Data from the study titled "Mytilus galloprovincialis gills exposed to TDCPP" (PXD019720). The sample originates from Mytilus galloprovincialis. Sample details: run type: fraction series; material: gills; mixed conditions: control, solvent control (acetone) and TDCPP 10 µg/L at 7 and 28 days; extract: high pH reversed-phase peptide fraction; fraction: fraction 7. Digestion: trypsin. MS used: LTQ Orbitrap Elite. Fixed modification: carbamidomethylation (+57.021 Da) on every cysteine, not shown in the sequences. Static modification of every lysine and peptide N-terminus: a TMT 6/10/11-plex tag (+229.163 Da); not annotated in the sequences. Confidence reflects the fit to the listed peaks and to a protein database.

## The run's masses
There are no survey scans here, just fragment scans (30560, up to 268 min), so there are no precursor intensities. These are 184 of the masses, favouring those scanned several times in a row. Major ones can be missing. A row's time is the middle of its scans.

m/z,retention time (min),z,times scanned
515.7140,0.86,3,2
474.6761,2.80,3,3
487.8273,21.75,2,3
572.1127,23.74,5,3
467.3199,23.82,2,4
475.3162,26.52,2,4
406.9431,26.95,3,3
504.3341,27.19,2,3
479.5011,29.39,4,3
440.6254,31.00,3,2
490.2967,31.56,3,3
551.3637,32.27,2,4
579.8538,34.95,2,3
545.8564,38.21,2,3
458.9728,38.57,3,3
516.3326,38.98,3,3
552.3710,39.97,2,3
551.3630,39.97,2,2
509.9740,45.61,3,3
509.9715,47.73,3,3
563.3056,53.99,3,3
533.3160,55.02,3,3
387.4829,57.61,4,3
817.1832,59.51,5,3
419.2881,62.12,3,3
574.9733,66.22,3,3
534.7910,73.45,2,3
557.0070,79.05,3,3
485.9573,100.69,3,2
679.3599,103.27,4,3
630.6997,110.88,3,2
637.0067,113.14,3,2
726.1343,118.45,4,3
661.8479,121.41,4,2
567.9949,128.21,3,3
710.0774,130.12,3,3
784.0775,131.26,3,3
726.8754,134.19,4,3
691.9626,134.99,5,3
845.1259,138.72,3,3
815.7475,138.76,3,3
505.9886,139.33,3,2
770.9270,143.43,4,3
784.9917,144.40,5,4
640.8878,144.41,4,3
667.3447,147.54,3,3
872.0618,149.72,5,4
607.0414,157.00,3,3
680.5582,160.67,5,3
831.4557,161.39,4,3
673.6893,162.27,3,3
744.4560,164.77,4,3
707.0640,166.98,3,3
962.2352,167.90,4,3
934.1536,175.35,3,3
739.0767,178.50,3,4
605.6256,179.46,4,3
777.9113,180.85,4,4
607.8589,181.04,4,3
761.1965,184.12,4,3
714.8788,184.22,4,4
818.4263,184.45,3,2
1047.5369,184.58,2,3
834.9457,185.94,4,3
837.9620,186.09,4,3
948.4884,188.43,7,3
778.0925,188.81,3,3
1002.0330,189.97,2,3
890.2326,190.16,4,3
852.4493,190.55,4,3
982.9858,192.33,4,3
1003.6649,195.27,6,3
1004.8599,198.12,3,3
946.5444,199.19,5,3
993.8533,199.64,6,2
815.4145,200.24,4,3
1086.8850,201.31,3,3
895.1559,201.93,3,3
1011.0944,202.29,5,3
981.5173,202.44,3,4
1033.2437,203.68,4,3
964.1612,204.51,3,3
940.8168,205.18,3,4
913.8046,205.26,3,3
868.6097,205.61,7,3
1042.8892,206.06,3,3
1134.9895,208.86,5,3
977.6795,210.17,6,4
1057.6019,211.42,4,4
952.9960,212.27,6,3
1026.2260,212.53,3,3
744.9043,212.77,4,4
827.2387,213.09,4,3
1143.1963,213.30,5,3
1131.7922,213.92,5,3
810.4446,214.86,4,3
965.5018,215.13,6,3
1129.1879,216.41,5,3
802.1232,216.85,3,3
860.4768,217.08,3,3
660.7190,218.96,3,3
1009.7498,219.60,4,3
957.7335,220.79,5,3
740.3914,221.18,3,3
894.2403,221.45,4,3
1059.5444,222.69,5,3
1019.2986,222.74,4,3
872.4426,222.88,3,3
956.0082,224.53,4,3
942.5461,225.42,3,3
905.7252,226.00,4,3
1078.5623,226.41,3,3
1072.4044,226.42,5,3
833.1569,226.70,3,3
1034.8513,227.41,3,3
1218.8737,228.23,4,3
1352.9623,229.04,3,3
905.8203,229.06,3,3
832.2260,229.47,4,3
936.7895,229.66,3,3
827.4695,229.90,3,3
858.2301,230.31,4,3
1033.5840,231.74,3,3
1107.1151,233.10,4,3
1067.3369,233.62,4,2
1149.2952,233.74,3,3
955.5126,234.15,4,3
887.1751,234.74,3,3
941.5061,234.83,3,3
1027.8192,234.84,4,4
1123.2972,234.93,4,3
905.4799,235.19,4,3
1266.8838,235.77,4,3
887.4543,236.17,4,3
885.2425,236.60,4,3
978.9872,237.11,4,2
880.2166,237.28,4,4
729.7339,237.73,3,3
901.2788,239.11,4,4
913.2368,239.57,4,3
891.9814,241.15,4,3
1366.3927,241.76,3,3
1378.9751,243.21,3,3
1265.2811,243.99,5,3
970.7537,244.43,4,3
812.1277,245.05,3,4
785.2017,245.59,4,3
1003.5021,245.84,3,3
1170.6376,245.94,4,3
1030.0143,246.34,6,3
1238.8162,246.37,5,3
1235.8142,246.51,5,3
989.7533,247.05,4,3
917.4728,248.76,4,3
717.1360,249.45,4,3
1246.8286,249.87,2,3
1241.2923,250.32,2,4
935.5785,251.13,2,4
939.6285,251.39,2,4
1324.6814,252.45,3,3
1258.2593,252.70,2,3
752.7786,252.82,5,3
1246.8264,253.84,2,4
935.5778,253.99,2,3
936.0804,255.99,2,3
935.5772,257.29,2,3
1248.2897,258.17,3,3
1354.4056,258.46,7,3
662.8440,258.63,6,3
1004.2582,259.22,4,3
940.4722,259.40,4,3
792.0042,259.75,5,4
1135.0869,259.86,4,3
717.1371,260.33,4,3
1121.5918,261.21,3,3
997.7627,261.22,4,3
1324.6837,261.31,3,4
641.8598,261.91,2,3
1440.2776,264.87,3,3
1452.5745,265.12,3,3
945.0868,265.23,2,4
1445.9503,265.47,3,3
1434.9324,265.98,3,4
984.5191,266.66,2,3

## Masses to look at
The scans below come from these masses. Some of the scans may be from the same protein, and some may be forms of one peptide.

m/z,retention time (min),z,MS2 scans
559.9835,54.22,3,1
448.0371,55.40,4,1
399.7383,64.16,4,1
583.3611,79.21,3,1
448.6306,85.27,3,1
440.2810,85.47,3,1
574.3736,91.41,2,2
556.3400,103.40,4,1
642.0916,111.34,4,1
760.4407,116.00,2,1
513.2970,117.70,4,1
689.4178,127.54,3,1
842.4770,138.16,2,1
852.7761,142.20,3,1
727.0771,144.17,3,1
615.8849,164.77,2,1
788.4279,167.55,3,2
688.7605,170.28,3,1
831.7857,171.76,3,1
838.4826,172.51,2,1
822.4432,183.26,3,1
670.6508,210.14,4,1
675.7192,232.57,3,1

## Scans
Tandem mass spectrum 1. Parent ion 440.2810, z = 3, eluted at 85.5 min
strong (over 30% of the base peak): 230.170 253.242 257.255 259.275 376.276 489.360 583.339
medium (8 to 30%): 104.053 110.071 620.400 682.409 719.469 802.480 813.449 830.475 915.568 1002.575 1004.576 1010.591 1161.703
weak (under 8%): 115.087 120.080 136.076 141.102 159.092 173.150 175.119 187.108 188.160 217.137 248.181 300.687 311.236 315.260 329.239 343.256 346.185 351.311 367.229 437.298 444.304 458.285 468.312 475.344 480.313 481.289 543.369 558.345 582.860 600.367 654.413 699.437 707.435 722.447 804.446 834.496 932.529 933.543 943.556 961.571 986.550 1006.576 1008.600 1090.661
Top candidate: VRDVMLK
Confidence in the match: 99%
Fragment annotation:
m/z 583.34: b3-NH3
m/z 376.28: y1
m/z 489.36: y2
m/z 230.17: whole tag
m/z 682.41: b4-NH3
m/z 620.40: y3
m/z 719.47: y4
m/z 104.05: Imm-M
m/z 813.45: b5-NH3
m/z 915.57: a6
m/z 830.48: b5
m/z 802.48: a5
m/z 943.56: b6
m/z 468.31: b2-NH3
m/z 834.50: y5
m/z 300.69: b3(2+)
m/z 600.37: b3
m/z 699.44: b4
m/z 329.24: b1

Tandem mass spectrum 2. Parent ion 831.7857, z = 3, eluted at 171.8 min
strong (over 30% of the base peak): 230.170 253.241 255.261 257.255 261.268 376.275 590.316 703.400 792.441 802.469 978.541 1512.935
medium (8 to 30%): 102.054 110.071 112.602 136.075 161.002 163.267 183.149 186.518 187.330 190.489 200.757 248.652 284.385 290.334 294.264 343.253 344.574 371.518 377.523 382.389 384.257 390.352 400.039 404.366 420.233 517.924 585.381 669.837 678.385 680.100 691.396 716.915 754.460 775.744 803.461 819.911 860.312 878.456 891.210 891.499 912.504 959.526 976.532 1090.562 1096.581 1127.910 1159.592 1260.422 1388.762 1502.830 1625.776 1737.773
Top candidate: LSCIVSSNSPIQSVTWEK
Confidence in the match: 99%
Fragment annotation:
m/z 230.17: whole tag
m/z 792.44: y4
m/z 703.40: b4
m/z 802.47: b5
m/z 978.54: y6
m/z 590.32: b3
m/z 376.28: y1
m/z 691.40: y3
m/z 1090.56: b8
m/z 1159.59: b9-H2O
m/z 891.50: y5
m/z 343.25: b1
m/z 976.53: b7
m/z 102.05: Imm-E

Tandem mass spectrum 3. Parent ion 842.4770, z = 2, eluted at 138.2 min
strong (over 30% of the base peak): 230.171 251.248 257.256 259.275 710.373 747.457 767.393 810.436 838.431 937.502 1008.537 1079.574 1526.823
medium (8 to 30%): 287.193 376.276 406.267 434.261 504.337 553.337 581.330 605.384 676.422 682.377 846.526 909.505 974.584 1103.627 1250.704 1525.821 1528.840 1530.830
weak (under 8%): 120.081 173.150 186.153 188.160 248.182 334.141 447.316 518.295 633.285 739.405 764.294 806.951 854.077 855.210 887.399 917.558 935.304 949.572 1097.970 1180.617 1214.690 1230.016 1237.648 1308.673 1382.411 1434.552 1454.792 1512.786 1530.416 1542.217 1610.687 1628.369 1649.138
Top candidate: GFFEGAVAATGAK
Confidence in the match: 99%
Fragment annotation:
m/z 838.43: b6
m/z 230.17: whole tag
m/z 937.50: b7
m/z 1008.54: b8
m/z 767.39: b5
m/z 747.46: y6
m/z 810.44: a6
m/z 1079.57: b9
m/z 710.37: b4
m/z 434.26: b2
m/z 581.33: b3
m/z 676.42: y5
m/z 504.34: y3
m/z 287.19: b1
m/z 974.58: y9
m/z 605.38: y4
m/z 376.28: y1
m/z 553.34: a3
m/z 909.51: a7
m/z 406.27: a2
m/z 682.38: a4
m/z 1250.70: y11
m/z 1103.63: y10
m/z 846.53: y7
m/z 1308.67: b12
m/z 1180.62: b10
m/z 447.32: y2
m/z 1237.65: b11
m/z 917.56: y8
m/z 120.08: Imm-F
m/z 334.14: int. FEG

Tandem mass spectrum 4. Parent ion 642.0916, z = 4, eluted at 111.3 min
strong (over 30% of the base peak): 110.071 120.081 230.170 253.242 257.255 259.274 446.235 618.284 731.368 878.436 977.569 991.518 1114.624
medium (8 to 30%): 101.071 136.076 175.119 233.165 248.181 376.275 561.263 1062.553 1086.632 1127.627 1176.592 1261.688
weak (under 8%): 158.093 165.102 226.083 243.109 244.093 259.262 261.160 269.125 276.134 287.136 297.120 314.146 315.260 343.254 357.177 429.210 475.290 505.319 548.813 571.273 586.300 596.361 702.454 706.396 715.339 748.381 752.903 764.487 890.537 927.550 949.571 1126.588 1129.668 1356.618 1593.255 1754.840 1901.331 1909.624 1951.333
Top candidate: KDTSSHFQNALFLGDAAER
Confidence in the match: 99%
Fragment annotation:
m/z 878.44: y8
m/z 120.08: Imm-F
m/z 731.37: y7
m/z 618.28: y6
m/z 110.07: Imm-H
m/z 446.24: y4
m/z 991.52: y9
m/z 977.57: b5
m/z 1114.62: b6
m/z 230.17: whole tag
m/z 175.12: y1
m/z 1062.55: y10
m/z 1086.63: a6
m/z 1261.69: b7
m/z 233.17: int. LF-CO
m/z 561.26: y5
m/z 1176.59: y11
m/z 101.07: Imm-Q
m/z 158.09: y1-NH3
m/z 949.57: a5
m/z 243.11: int. QN
m/z 287.14: y2-NH3
m/z 276.13: int. FQ
m/z 244.09: int. GDA
m/z 702.45: b2
m/z 261.16: int. LF
m/z 429.21: y4-NH3
m/z 548.81: b6-H2O(2+)
m/z 314.15: int. QNA
m/z 890.54: b4
m/z 357.18: int. LGDA

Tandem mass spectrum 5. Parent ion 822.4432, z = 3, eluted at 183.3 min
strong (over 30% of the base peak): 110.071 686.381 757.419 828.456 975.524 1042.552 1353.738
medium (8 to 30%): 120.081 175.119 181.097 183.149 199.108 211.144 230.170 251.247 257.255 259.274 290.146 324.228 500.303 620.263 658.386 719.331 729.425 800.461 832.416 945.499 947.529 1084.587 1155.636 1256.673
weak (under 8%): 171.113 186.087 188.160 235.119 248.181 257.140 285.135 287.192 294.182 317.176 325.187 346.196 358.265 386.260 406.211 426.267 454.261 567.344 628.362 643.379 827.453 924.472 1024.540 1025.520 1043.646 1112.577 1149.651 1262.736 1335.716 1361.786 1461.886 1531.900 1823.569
Top candidate: GVNWAAFHPTLPLIVSGADDR
Confidence in the match: 99%
Fragment annotation:
m/z 828.46: b6
m/z 1042.55: y10
m/z 1353.74: y13
m/z 975.52: b7
m/z 110.07: Imm-H
m/z 757.42: b5
m/z 686.38: b4
m/z 947.53: a7
m/z 230.17: whole tag
m/z 500.30: b3
m/z 290.15: y2
m/z 120.08: Imm-F
m/z 175.12: y1
m/z 211.14: int. LP
m/z 183.15: int. LP-CO
m/z 832.42: y8
m/z 1256.67: y12
m/z 658.39: a4
m/z 719.33: y7
m/z 800.46: a6
m/z 1084.59: a8
m/z 324.23: int. LPL
m/z 181.10: int. PT-H2O
m/z 620.26: y6
m/z 1155.64: y11
m/z 729.43: a5
m/z 199.11: int. PT
m/z 945.50: y9
m/z 1335.72: y13-H2O
m/z 235.12: int. HP
m/z 171.11: int. PT-CO
m/z 386.26: b2
m/z 1025.52: y10-NH3
m/z 1112.58: b8
m/z 358.27: a2
m/z 257.14: int. FH-CO
m/z 287.19: b1
m/z 285.14: int. FH
m/z 1024.54: y10-H2O

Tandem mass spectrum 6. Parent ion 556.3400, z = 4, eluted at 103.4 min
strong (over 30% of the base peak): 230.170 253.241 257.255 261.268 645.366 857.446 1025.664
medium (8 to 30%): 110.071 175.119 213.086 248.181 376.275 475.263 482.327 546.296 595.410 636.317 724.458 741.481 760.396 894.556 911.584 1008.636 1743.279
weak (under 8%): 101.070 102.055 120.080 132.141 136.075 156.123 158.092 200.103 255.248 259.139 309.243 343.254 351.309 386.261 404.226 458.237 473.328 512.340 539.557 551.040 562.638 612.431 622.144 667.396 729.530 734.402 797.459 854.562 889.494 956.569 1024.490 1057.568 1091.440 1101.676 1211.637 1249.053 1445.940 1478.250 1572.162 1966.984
Top candidate: RLLELGPKPDVAAQTR
Confidence in the match: 99%
Fragment annotation:
m/z 857.45: y8
m/z 645.37: y6
m/z 230.17: whole tag
m/z 724.46: b4-NH3
m/z 760.40: y7
m/z 741.48: b4
m/z 175.12: y1
m/z 475.26: y4
m/z 595.41: b3-NH3
m/z 546.30: y5
m/z 482.33: b2-NH3
m/z 1008.64: b7
m/z 911.58: b6
m/z 894.56: b6-NH3
m/z 102.06: Imm-E
m/z 259.14: y2-NH3
m/z 158.09: y1-NH3
m/z 101.07: Imm-Q
m/z 512.34: int. GPK
m/z 404.23: y3
m/z 854.56: b5
m/z 458.24: y4-NH3
m/z 667.40: int. PKPD
m/z 612.43: b3

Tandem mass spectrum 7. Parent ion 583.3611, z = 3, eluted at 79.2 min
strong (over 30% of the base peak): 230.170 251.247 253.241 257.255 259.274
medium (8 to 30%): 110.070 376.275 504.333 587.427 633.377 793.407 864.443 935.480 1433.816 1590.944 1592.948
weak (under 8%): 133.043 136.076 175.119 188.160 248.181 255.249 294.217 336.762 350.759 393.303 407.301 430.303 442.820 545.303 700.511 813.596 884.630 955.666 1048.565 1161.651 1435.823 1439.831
Top candidate: KILAACEQK
Confidence in the match: 99%
Fragment annotation:
m/z 230.17: whole tag
m/z 864.44: y5
m/z 793.41: y4
m/z 376.28: y1
m/z 935.48: y6
m/z 504.33: y2
m/z 633.38: y3
m/z 587.43: b1
m/z 700.51: b2
m/z 884.63: b4
m/z 1048.57: y7
m/z 813.60: b3
m/z 955.67: b5
m/z 407.30: b3(2+)
m/z 442.82: b4(2+)
m/z 1161.65: y8
m/z 350.76: b2(2+)
m/z 133.04: Imm-C(cam)
m/z 294.22: b1(2+)

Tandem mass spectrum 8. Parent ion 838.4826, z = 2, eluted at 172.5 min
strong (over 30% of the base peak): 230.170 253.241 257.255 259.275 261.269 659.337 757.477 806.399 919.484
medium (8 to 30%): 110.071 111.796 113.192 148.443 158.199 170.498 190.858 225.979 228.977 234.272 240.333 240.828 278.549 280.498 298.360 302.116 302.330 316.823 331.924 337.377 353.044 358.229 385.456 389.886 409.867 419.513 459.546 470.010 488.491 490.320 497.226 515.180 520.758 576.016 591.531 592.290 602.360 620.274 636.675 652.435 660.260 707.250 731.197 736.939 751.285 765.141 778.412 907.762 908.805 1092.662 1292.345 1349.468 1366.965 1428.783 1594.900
Top candidate: QWDFIPGINK
Confidence in the match: 95%
Fragment annotation:
m/z 757.48: y5
m/z 659.34: b3
m/z 806.40: b4
m/z 230.17: whole tag
m/z 919.48: b5
m/z 358.23: b1
m/z 778.41: a4
m/z 490.32: y2

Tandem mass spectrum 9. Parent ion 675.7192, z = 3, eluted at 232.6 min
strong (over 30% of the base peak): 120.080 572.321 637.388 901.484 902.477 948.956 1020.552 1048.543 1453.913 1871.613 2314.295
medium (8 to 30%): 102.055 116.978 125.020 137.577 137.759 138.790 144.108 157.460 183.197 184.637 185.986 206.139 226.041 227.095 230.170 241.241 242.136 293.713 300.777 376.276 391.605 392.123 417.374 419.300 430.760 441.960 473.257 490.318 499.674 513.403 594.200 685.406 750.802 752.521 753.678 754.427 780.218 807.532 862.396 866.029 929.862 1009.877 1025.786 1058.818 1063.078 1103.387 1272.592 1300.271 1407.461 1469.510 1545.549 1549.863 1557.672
Top candidate: DQVLSEFLQVFNK
Confidence in the match: 99%
Fragment annotation:
m/z 637.39: y3
m/z 120.08: Imm-F
m/z 901.48: b6
m/z 572.32: b3
m/z 1048.54: b7
m/z 1020.55: a7
m/z 490.32: y2
m/z 754.43: b5-H2O
m/z 102.06: Imm-E
m/z 376.28: y1
m/z 230.17: whole tag
m/z 685.41: b4
m/z 473.26: b2

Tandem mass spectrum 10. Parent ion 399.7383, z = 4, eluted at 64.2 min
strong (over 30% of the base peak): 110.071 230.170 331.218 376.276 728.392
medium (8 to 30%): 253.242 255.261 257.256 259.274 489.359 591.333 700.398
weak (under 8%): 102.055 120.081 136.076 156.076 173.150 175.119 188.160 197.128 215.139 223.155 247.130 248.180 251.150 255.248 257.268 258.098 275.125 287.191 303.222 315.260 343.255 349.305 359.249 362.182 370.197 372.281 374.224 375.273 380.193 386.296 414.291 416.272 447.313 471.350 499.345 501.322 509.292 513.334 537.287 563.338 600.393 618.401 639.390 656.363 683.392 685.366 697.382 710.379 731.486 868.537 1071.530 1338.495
Top candidate: TPYHHLEIK
Confidence in the match: 99%
Fragment annotation:
m/z 110.07: Imm-H
m/z 376.28: y1
m/z 728.39: b4
m/z 230.17: whole tag
m/z 331.22: b1
m/z 591.33: b3
m/z 700.40: a4
m/z 489.36: y2
m/z 731.49: y4
m/z 618.40: y3
m/z 563.34: a3
m/z 102.06: Imm-E
m/z 303.22: a1
m/z 600.39: y3-H2O
m/z 223.16: int. HL-CO
m/z 136.08: Imm-Y
m/z 471.35: y2-H2O
m/z 275.13: int. HH
m/z 251.15: int. HL
m/z 247.13: int. HH-CO
m/z 362.18: int. HLE-H2O
m/z 868.54: y5
m/z 380.19: int. HLE
m/z 359.25: y1-NH3
m/z 710.38: b4-H2O

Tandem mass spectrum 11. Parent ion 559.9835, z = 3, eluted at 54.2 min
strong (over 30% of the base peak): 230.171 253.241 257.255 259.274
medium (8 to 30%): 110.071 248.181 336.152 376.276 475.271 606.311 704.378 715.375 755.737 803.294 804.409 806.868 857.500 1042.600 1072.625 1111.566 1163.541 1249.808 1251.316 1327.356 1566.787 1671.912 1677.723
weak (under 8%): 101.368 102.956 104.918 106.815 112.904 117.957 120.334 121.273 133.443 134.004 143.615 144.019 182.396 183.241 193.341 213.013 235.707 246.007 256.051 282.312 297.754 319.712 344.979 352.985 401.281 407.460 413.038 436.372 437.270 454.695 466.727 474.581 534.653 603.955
Top candidate: SSAMPTPSTGRK
Confidence in the match: 65%
Fragment annotation:
m/z 230.17: whole tag
m/z 606.31: b4
m/z 857.50: y6-NH3
m/z 475.27: b3
m/z 1072.63: y8
m/z 376.28: y1
m/z 804.41: b6

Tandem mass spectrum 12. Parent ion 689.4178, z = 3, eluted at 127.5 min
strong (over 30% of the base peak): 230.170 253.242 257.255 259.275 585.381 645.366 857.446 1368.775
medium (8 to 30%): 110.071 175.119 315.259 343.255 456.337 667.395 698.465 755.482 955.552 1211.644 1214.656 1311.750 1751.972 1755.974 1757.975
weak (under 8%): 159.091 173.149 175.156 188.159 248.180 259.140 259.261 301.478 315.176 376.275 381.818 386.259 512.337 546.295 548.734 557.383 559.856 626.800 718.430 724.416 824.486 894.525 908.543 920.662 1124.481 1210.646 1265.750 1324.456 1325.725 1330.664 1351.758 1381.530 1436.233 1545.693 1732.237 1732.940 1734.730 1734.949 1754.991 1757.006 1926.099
Compared with scan 6, the neutral mass is about 156.10 Da lighter. Recurring here: that scan's y1, y5, y6 and y8. Shifted by that mass: that scan's b3 to 456.34 (b2 here), b4 to 585.38 (b3 here), b5 to 698.47 (b4 here), b6 to 755.48 (b5 here).
Top candidate: LLELGPKPDVAAQTR
Confidence in the match: 99%
Fragment annotation:
m/z 230.17: whole tag
m/z 857.45: y8
m/z 645.37: y6
m/z 585.38: b3
m/z 1368.78: y11
m/z 343.26: b1
m/z 698.47: b4
m/z 315.26: a1
m/z 755.48: b5
m/z 175.12: y1
m/z 1311.75: y10
m/z 456.34: b2
m/z 667.40: int. PKPD
m/z 1351.76: y11-NH3
m/z 259.14: y2-NH3
m/z 557.38: a3
m/z 512.34: int. GPK
m/z 546.30: y5

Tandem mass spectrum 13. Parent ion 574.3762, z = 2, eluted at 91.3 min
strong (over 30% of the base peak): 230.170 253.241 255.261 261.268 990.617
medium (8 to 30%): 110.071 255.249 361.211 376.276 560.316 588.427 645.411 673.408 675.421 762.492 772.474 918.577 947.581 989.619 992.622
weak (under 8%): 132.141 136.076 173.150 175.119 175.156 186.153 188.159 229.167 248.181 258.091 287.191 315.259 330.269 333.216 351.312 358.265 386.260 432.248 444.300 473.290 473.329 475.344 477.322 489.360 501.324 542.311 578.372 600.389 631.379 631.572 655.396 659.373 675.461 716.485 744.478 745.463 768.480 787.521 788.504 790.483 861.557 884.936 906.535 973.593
Top candidate: GVSSLVK
Confidence in the match: 99%
Fragment annotation:
m/z 230.17: whole tag
m/z 376.28: y1
m/z 673.41: b5
m/z 772.47: b6
m/z 762.49: y5
m/z 588.43: y3
m/z 645.41: a5
m/z 358.27: a2
m/z 386.26: b2
m/z 287.19: b1
m/z 475.34: y2
m/z 473.29: b3
m/z 744.48: y5-H2O
m/z 542.31: b4-H2O
m/z 861.56: y6
m/z 675.46: y4
m/z 655.40: b5-H2O
m/z 745.46: y5-NH3

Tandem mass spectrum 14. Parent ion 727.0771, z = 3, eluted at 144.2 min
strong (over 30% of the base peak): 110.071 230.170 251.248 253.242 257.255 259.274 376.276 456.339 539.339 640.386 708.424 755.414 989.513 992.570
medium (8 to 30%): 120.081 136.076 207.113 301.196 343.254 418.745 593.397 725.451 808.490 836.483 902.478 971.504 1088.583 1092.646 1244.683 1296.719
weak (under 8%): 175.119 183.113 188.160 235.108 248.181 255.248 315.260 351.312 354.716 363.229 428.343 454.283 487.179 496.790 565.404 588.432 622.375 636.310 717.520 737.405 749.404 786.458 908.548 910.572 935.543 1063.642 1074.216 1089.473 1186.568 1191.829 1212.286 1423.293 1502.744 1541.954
Top candidate: LLHDQVGVVSFDTYK
Confidence in the match: 99%
Fragment annotation:
m/z 708.42: b4
m/z 989.51: y6
m/z 230.17: whole tag
m/z 456.34: b2
m/z 376.28: y1
m/z 755.41: y4
m/z 640.39: y3
m/z 110.07: Imm-H
m/z 539.34: y2
m/z 992.57: b7
m/z 1088.58: y7
m/z 343.25: b1
m/z 902.48: y5
m/z 593.40: b3
m/z 836.48: b5
m/z 120.08: Imm-F
m/z 1244.68: y9
m/z 418.75: b5(2+)
m/z 136.08: Imm-Y
m/z 207.11: int. SF-CO
m/z 971.50: y6-H2O
m/z 808.49: a5
m/z 935.54: b6
m/z 354.72: b4(2+)
m/z 428.34: a2
m/z 496.79: b7(2+)
m/z 737.41: y4-H2O
m/z 565.40: a3
m/z 315.26: a1
m/z 622.38: y3-H2O
m/z 235.11: int. SF

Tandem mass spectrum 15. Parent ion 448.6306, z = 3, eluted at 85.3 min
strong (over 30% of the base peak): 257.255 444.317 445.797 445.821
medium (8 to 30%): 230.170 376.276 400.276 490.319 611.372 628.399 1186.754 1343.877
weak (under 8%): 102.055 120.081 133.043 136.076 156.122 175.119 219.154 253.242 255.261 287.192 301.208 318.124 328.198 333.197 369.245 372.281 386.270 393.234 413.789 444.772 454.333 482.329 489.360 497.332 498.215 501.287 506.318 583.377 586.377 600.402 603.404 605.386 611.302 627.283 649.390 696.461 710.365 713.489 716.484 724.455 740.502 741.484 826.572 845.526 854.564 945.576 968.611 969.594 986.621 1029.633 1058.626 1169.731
Top candidate: RIEIINK
Confidence in the match: 99%
Fragment annotation:
m/z 490.32: y2
m/z 628.40: b3
m/z 1343.88: prec
m/z 611.37: b3-NH3
m/z 230.17: whole tag
m/z 376.28: y1
m/z 724.46: b4-NH3
m/z 482.33: b2-NH3
m/z 713.49: a4
m/z 600.40: a3
m/z 603.40: y3
m/z 741.48: b4
m/z 586.38: y3-NH3
m/z 716.48: y4
m/z 854.56: b5
m/z 102.06: Imm-E
m/z 826.57: a5
m/z 386.27: b1
m/z 845.53: y5
m/z 968.61: b6

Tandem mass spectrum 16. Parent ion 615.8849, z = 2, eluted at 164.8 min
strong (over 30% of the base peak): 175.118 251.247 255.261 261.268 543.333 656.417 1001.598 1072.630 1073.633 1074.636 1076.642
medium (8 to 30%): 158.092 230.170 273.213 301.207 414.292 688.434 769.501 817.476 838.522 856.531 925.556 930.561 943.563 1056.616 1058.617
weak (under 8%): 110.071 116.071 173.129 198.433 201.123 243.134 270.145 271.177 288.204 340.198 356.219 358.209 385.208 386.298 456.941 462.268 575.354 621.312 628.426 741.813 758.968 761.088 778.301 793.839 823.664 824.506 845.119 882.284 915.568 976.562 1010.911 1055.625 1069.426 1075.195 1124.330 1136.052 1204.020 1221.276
Top candidate: ALELLSSLR
Confidence in the match: 99%
Fragment annotation:
m/z 656.42: b4
m/z 543.33: b3
m/z 175.12: y1
m/z 930.56: y8
m/z 769.50: b5
m/z 230.17: whole tag
m/z 688.43: y6
m/z 856.53: b6
m/z 925.56: b7-H2O
m/z 301.21: b1
m/z 838.52: b6-H2O
m/z 158.09: y1-NH3
m/z 414.29: b2
m/z 943.56: b7
m/z 273.21: a1
m/z 817.48: y7
m/z 271.18: y2-NH3
m/z 628.43: a4
m/z 462.27: y4
m/z 386.30: a2
m/z 358.21: y3-NH3
m/z 356.22: int. LEL
m/z 915.57: a7
m/z 288.20: y2
m/z 575.35: y5

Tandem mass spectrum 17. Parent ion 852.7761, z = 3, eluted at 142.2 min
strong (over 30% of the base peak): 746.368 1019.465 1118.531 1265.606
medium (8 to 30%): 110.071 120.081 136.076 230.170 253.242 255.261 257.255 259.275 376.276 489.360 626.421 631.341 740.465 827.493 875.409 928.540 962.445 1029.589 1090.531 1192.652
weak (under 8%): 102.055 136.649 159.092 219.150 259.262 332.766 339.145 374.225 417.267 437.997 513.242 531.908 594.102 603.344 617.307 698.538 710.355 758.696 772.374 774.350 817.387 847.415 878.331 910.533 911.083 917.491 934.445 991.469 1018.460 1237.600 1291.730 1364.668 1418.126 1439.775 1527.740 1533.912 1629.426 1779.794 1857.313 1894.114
Top candidate: SGAWDESGVFVYTTSNHIK
Confidence in the match: 99%
Fragment annotation:
m/z 1019.47: b8
m/z 1118.53: b9
m/z 746.37: b5
m/z 1265.61: b10
m/z 489.36: y2
m/z 376.28: y1
m/z 120.08: Imm-F
m/z 1090.53: a9
m/z 230.17: whole tag
m/z 1192.65: y8
m/z 626.42: y3
m/z 827.49: y5
m/z 928.54: y6
m/z 875.41: b6
m/z 1029.59: y7
m/z 631.34: b4
m/z 110.07: Imm-H
m/z 962.45: b7
m/z 136.08: Imm-Y
m/z 740.47: y4
m/z 1364.67: b11
m/z 603.34: a4
m/z 1237.60: a10
m/z 934.45: a7
m/z 991.47: a8
m/z 102.06: Imm-E
m/z 910.53: y6-H2O
m/z 1527.74: b12
m/z 159.09: Imm-W
m/z 374.23: b2
m/z 1291.73: y9
m/z 847.42: a6
m/z 417.27: a3
m/z 339.15: int. SNH

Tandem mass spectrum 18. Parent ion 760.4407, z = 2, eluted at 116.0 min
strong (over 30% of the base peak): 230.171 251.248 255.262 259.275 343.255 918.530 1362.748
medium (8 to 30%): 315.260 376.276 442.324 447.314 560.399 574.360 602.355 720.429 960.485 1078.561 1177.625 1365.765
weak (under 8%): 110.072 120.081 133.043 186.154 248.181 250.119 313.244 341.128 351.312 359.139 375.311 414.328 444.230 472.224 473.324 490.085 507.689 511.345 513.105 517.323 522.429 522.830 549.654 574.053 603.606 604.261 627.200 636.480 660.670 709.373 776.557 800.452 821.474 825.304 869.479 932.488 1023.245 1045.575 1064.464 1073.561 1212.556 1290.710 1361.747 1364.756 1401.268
Top candidate: LVCPTCIAK
Confidence in the match: 99%
Fragment annotation:
m/z 230.17: whole tag
m/z 918.53: y6
m/z 343.26: b1
m/z 1078.56: y7
m/z 602.36: b3
m/z 315.26: a1
m/z 376.28: y1
m/z 442.32: b2
m/z 447.31: y2
m/z 720.43: y4
m/z 960.49: b6
m/z 574.36: a3
m/z 1177.63: y8
m/z 560.40: y3
m/z 932.49: a6
m/z 1073.56: b7
m/z 414.33: a2
m/z 359.14: int. CPT
m/z 821.47: y5
m/z 800.45: b5
m/z 133.04: Imm-C(cam)
m/z 1045.58: a7
m/z 341.13: int. CPT-H2O
m/z 472.22: int. PTCI

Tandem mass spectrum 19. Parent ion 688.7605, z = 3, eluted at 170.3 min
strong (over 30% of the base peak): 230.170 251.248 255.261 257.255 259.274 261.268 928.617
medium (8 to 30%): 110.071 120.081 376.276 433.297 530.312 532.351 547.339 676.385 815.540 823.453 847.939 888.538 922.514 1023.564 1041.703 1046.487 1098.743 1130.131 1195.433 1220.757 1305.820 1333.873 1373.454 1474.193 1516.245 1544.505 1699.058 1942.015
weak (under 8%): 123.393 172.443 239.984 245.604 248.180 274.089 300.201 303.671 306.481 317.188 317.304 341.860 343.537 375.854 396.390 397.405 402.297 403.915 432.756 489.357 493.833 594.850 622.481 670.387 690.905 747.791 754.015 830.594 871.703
Top candidate: KDLLITVFENGK
Confidence in the match: 99%
Fragment annotation:
m/z 230.17: whole tag
m/z 928.62: b4
m/z 547.34: y3
m/z 823.45: y5
m/z 676.39: y4
m/z 433.30: y2
m/z 1023.56: y7
m/z 815.54: b3
m/z 922.51: y6
m/z 120.08: Imm-F
m/z 1041.70: b5
m/z 530.31: y3-NH3
m/z 376.28: y1

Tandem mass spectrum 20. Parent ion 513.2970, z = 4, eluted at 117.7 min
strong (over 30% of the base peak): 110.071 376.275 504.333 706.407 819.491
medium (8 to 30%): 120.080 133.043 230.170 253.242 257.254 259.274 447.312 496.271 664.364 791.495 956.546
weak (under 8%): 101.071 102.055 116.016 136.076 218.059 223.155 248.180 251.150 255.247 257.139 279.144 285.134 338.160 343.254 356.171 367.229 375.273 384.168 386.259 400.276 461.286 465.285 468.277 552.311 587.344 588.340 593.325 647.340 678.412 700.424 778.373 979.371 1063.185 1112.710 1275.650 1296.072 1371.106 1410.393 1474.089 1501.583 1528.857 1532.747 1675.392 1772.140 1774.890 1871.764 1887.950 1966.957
Top candidate: HEPLIHFALVCGAK
Confidence in the match: 99%
Fragment annotation:
m/z 819.49: b5
m/z 110.07: Imm-H
m/z 504.33: y3
m/z 376.28: y1
m/z 706.41: b4
m/z 664.36: y4
m/z 120.08: Imm-F
m/z 133.04: Imm-C(cam)
m/z 791.50: a5
m/z 496.27: b2
m/z 447.31: y2
m/z 230.17: whole tag
m/z 956.55: b6
m/z 678.41: a4
m/z 367.23: b1
m/z 356.17: int. HFA
m/z 285.13: int. HF
m/z 251.15: int. IH
m/z 647.34: y4-NH3
m/z 218.06: int. CG
m/z 257.14: int. HF-CO
m/z 102.06: Imm-E
m/z 552.31: b7(2+)
m/z 461.29: int. PLIH
m/z 223.16: int. IH-CO
m/z 593.33: b3
m/z 468.28: a2

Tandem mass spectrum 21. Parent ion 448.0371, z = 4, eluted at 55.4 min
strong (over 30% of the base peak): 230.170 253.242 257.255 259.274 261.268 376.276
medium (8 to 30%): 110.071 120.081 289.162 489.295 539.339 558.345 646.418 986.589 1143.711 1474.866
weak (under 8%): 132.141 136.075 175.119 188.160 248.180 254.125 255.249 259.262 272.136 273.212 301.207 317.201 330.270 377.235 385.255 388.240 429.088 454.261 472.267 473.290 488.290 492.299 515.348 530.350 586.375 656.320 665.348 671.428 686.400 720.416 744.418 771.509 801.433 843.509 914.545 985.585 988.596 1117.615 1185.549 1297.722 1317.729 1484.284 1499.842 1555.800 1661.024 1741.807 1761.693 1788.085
Top candidate: ASGIIKDNRK
Confidence in the match: 90%
Fragment annotation:
m/z 230.17: whole tag
m/z 376.28: y1
m/z 558.35: b4
m/z 1143.71: b7
m/z 646.42: y3
m/z 530.35: a4
m/z 671.43: b5
m/z 301.21: b1
m/z 388.24: b2
m/z 273.21: a1
m/z 515.35: y2-NH3
m/z 744.42: y4-NH3

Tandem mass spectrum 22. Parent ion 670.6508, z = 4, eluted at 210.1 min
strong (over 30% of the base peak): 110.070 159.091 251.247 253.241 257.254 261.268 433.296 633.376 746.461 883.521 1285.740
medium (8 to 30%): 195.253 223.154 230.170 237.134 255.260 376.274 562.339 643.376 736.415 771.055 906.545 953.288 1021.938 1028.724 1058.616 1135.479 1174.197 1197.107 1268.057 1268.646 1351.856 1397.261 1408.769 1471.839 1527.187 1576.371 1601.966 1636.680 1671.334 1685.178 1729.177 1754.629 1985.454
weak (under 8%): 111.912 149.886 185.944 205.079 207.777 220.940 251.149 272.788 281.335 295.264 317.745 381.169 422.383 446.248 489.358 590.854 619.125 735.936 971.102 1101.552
Top candidate: NKEEVVQWIIVHIAEGK
Confidence in the match: 99%
Fragment annotation:
m/z 633.38: y4
m/z 110.07: Imm-H
m/z 159.09: Imm-W
m/z 746.46: y5
m/z 883.52: y6
m/z 1285.74: b7
m/z 433.30: y2
m/z 562.34: y3
m/z 230.17: whole tag
m/z 1058.62: b5
m/z 1471.84: b8
m/z 643.38: b7(2+)
m/z 223.15: int. HI-CO
m/z 736.42: b8(2+)
m/z 376.27: y1
m/z 237.13: int. VH
m/z 251.15: int. HI

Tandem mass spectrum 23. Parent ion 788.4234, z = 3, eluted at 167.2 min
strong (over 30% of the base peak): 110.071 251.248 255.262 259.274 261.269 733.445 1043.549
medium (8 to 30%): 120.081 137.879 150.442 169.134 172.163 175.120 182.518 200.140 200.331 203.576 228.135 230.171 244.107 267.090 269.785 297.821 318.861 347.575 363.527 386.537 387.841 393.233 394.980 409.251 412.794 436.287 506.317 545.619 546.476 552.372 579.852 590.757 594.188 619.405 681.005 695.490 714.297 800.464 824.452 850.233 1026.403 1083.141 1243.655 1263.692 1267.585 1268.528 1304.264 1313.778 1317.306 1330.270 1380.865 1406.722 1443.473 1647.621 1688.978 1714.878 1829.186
Top candidate: YIIGGHSYSLQDIENGVLR
Confidence in the match: 99%
Fragment annotation:
m/z 733.45: b5
m/z 110.07: Imm-H
m/z 1043.55: y9
m/z 230.17: whole tag
m/z 1243.66: y11
m/z 800.46: y7
m/z 1406.72: y12
m/z 175.12: y1
m/z 228.14: int. IGG
m/z 506.32: b2
m/z 619.41: b3
m/z 393.23: b1

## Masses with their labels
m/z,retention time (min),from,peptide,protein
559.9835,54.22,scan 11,SSAMPTPSTGRK (uncertain),"Uncharacterized protein (A0A8B6EN31), if the peptide is right"
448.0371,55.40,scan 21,ASGIIKDNRK,DEP domain-containing protein (A0A8B6E0F9)
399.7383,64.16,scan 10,TPYHHLEIK,Uncharacterized protein (A0A8B6EN31)
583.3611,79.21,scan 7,KILAACEQK,Coatomer subunit alpha (A0A8B6EAM9)
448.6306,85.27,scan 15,RIEIINK,EF-hand domain-containing protein (A0A8B6C8F3)
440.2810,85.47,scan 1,VRDVMLK,"Splicing factor, arginine/serine-rich 4/5/6 (A0A8B6FSC3)"
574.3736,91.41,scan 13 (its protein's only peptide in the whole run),GVSSLVK,Renalase (A0A8B6GXF7) (rests on one peptide)
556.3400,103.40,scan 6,RLLELGPKPDVAAQTR,Coatomer subunit alpha (A0A8B6EAM9)
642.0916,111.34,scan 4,KDTSSHFQNALFLGDAAER,Coatomer subunit alpha (A0A8B6EAM9)
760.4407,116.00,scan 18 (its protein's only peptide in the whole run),LVCPTCIAK,B box-type domain-containing protein (A0A8B6FPY9) (rests on one peptide)
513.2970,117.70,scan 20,HEPLIHFALVCGAK,DEP domain-containing protein (A0A8B6E0F9)
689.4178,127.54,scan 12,LLELGPKPDVAAQTR,Coatomer subunit alpha (A0A8B6EAM9)
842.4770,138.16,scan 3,GFFEGAVAATGAK,Coatomer subunit alpha (A0A8B6EAM9)
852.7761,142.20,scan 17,SGAWDESGVFVYTTSNHIK,Coatomer subunit alpha (A0A8B6EAM9)
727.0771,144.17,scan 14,LLHDQVGVVSFDTYK,Coatomer subunit alpha (A0A8B6EAM9)
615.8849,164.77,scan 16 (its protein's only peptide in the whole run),ALELLSSLR,Uncharacterized protein (A0A8B6DEU3) (rests on one peptide)
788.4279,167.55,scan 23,YIIGGHSYSLQDIENGVLR,DEP domain-containing protein (A0A8B6E0F9)
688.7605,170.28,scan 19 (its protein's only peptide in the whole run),KDLLITVFENGK,Elongation factor 1 alpha-like protein (A0A8B6H473) (rests on one peptide)
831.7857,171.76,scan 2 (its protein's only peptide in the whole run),LSCIVSSNSPIQSVTWEK,Uncharacterized protein (A0A8B6GPV5) (rests on one peptide)
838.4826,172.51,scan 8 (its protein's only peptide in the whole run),QWDFIPGINK,"D-arabinono-1,4-lactone oxidase C-terminal domain-containing protein (A0A8B6GYD2) (rests on one peptide)"
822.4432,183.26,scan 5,GVNWAAFHPTLPLIVSGADDR,Coatomer subunit alpha (A0A8B6EAM9)
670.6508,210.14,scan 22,NKEEVVQWIIVHIAEGK,DEP domain-containing protein (A0A8B6E0F9)
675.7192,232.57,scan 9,DQVLSEFLQVFNK,EF-hand domain-containing protein (A0A8B6C8F3)

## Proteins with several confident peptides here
- Scans 3, 4, 5, 6, 7, 12, 14 and 17: 8 peptides of Coatomer subunit alpha (MGAL_10B085042, A0A8B6EAM9). These scans cover residues 209-229, 534-552, 729-747, 817-829, 943-957 and 1128-1152 of its 1225 residues.
- Scans 9 and 15: 2 peptides of EF-hand domain-containing protein (MGAL_10B041047, A0A8B6C8F3). These scans cover residues 92-98 and 137-149 of its 188 residues.
- Scans 20, 21, 22 and 23: 4 peptides of DEP domain-containing protein (MGAL_10B033962, A0A8B6E0F9). These scans cover residues 175-184, 364-382, 409-422 and 478-494 of its 521 residues.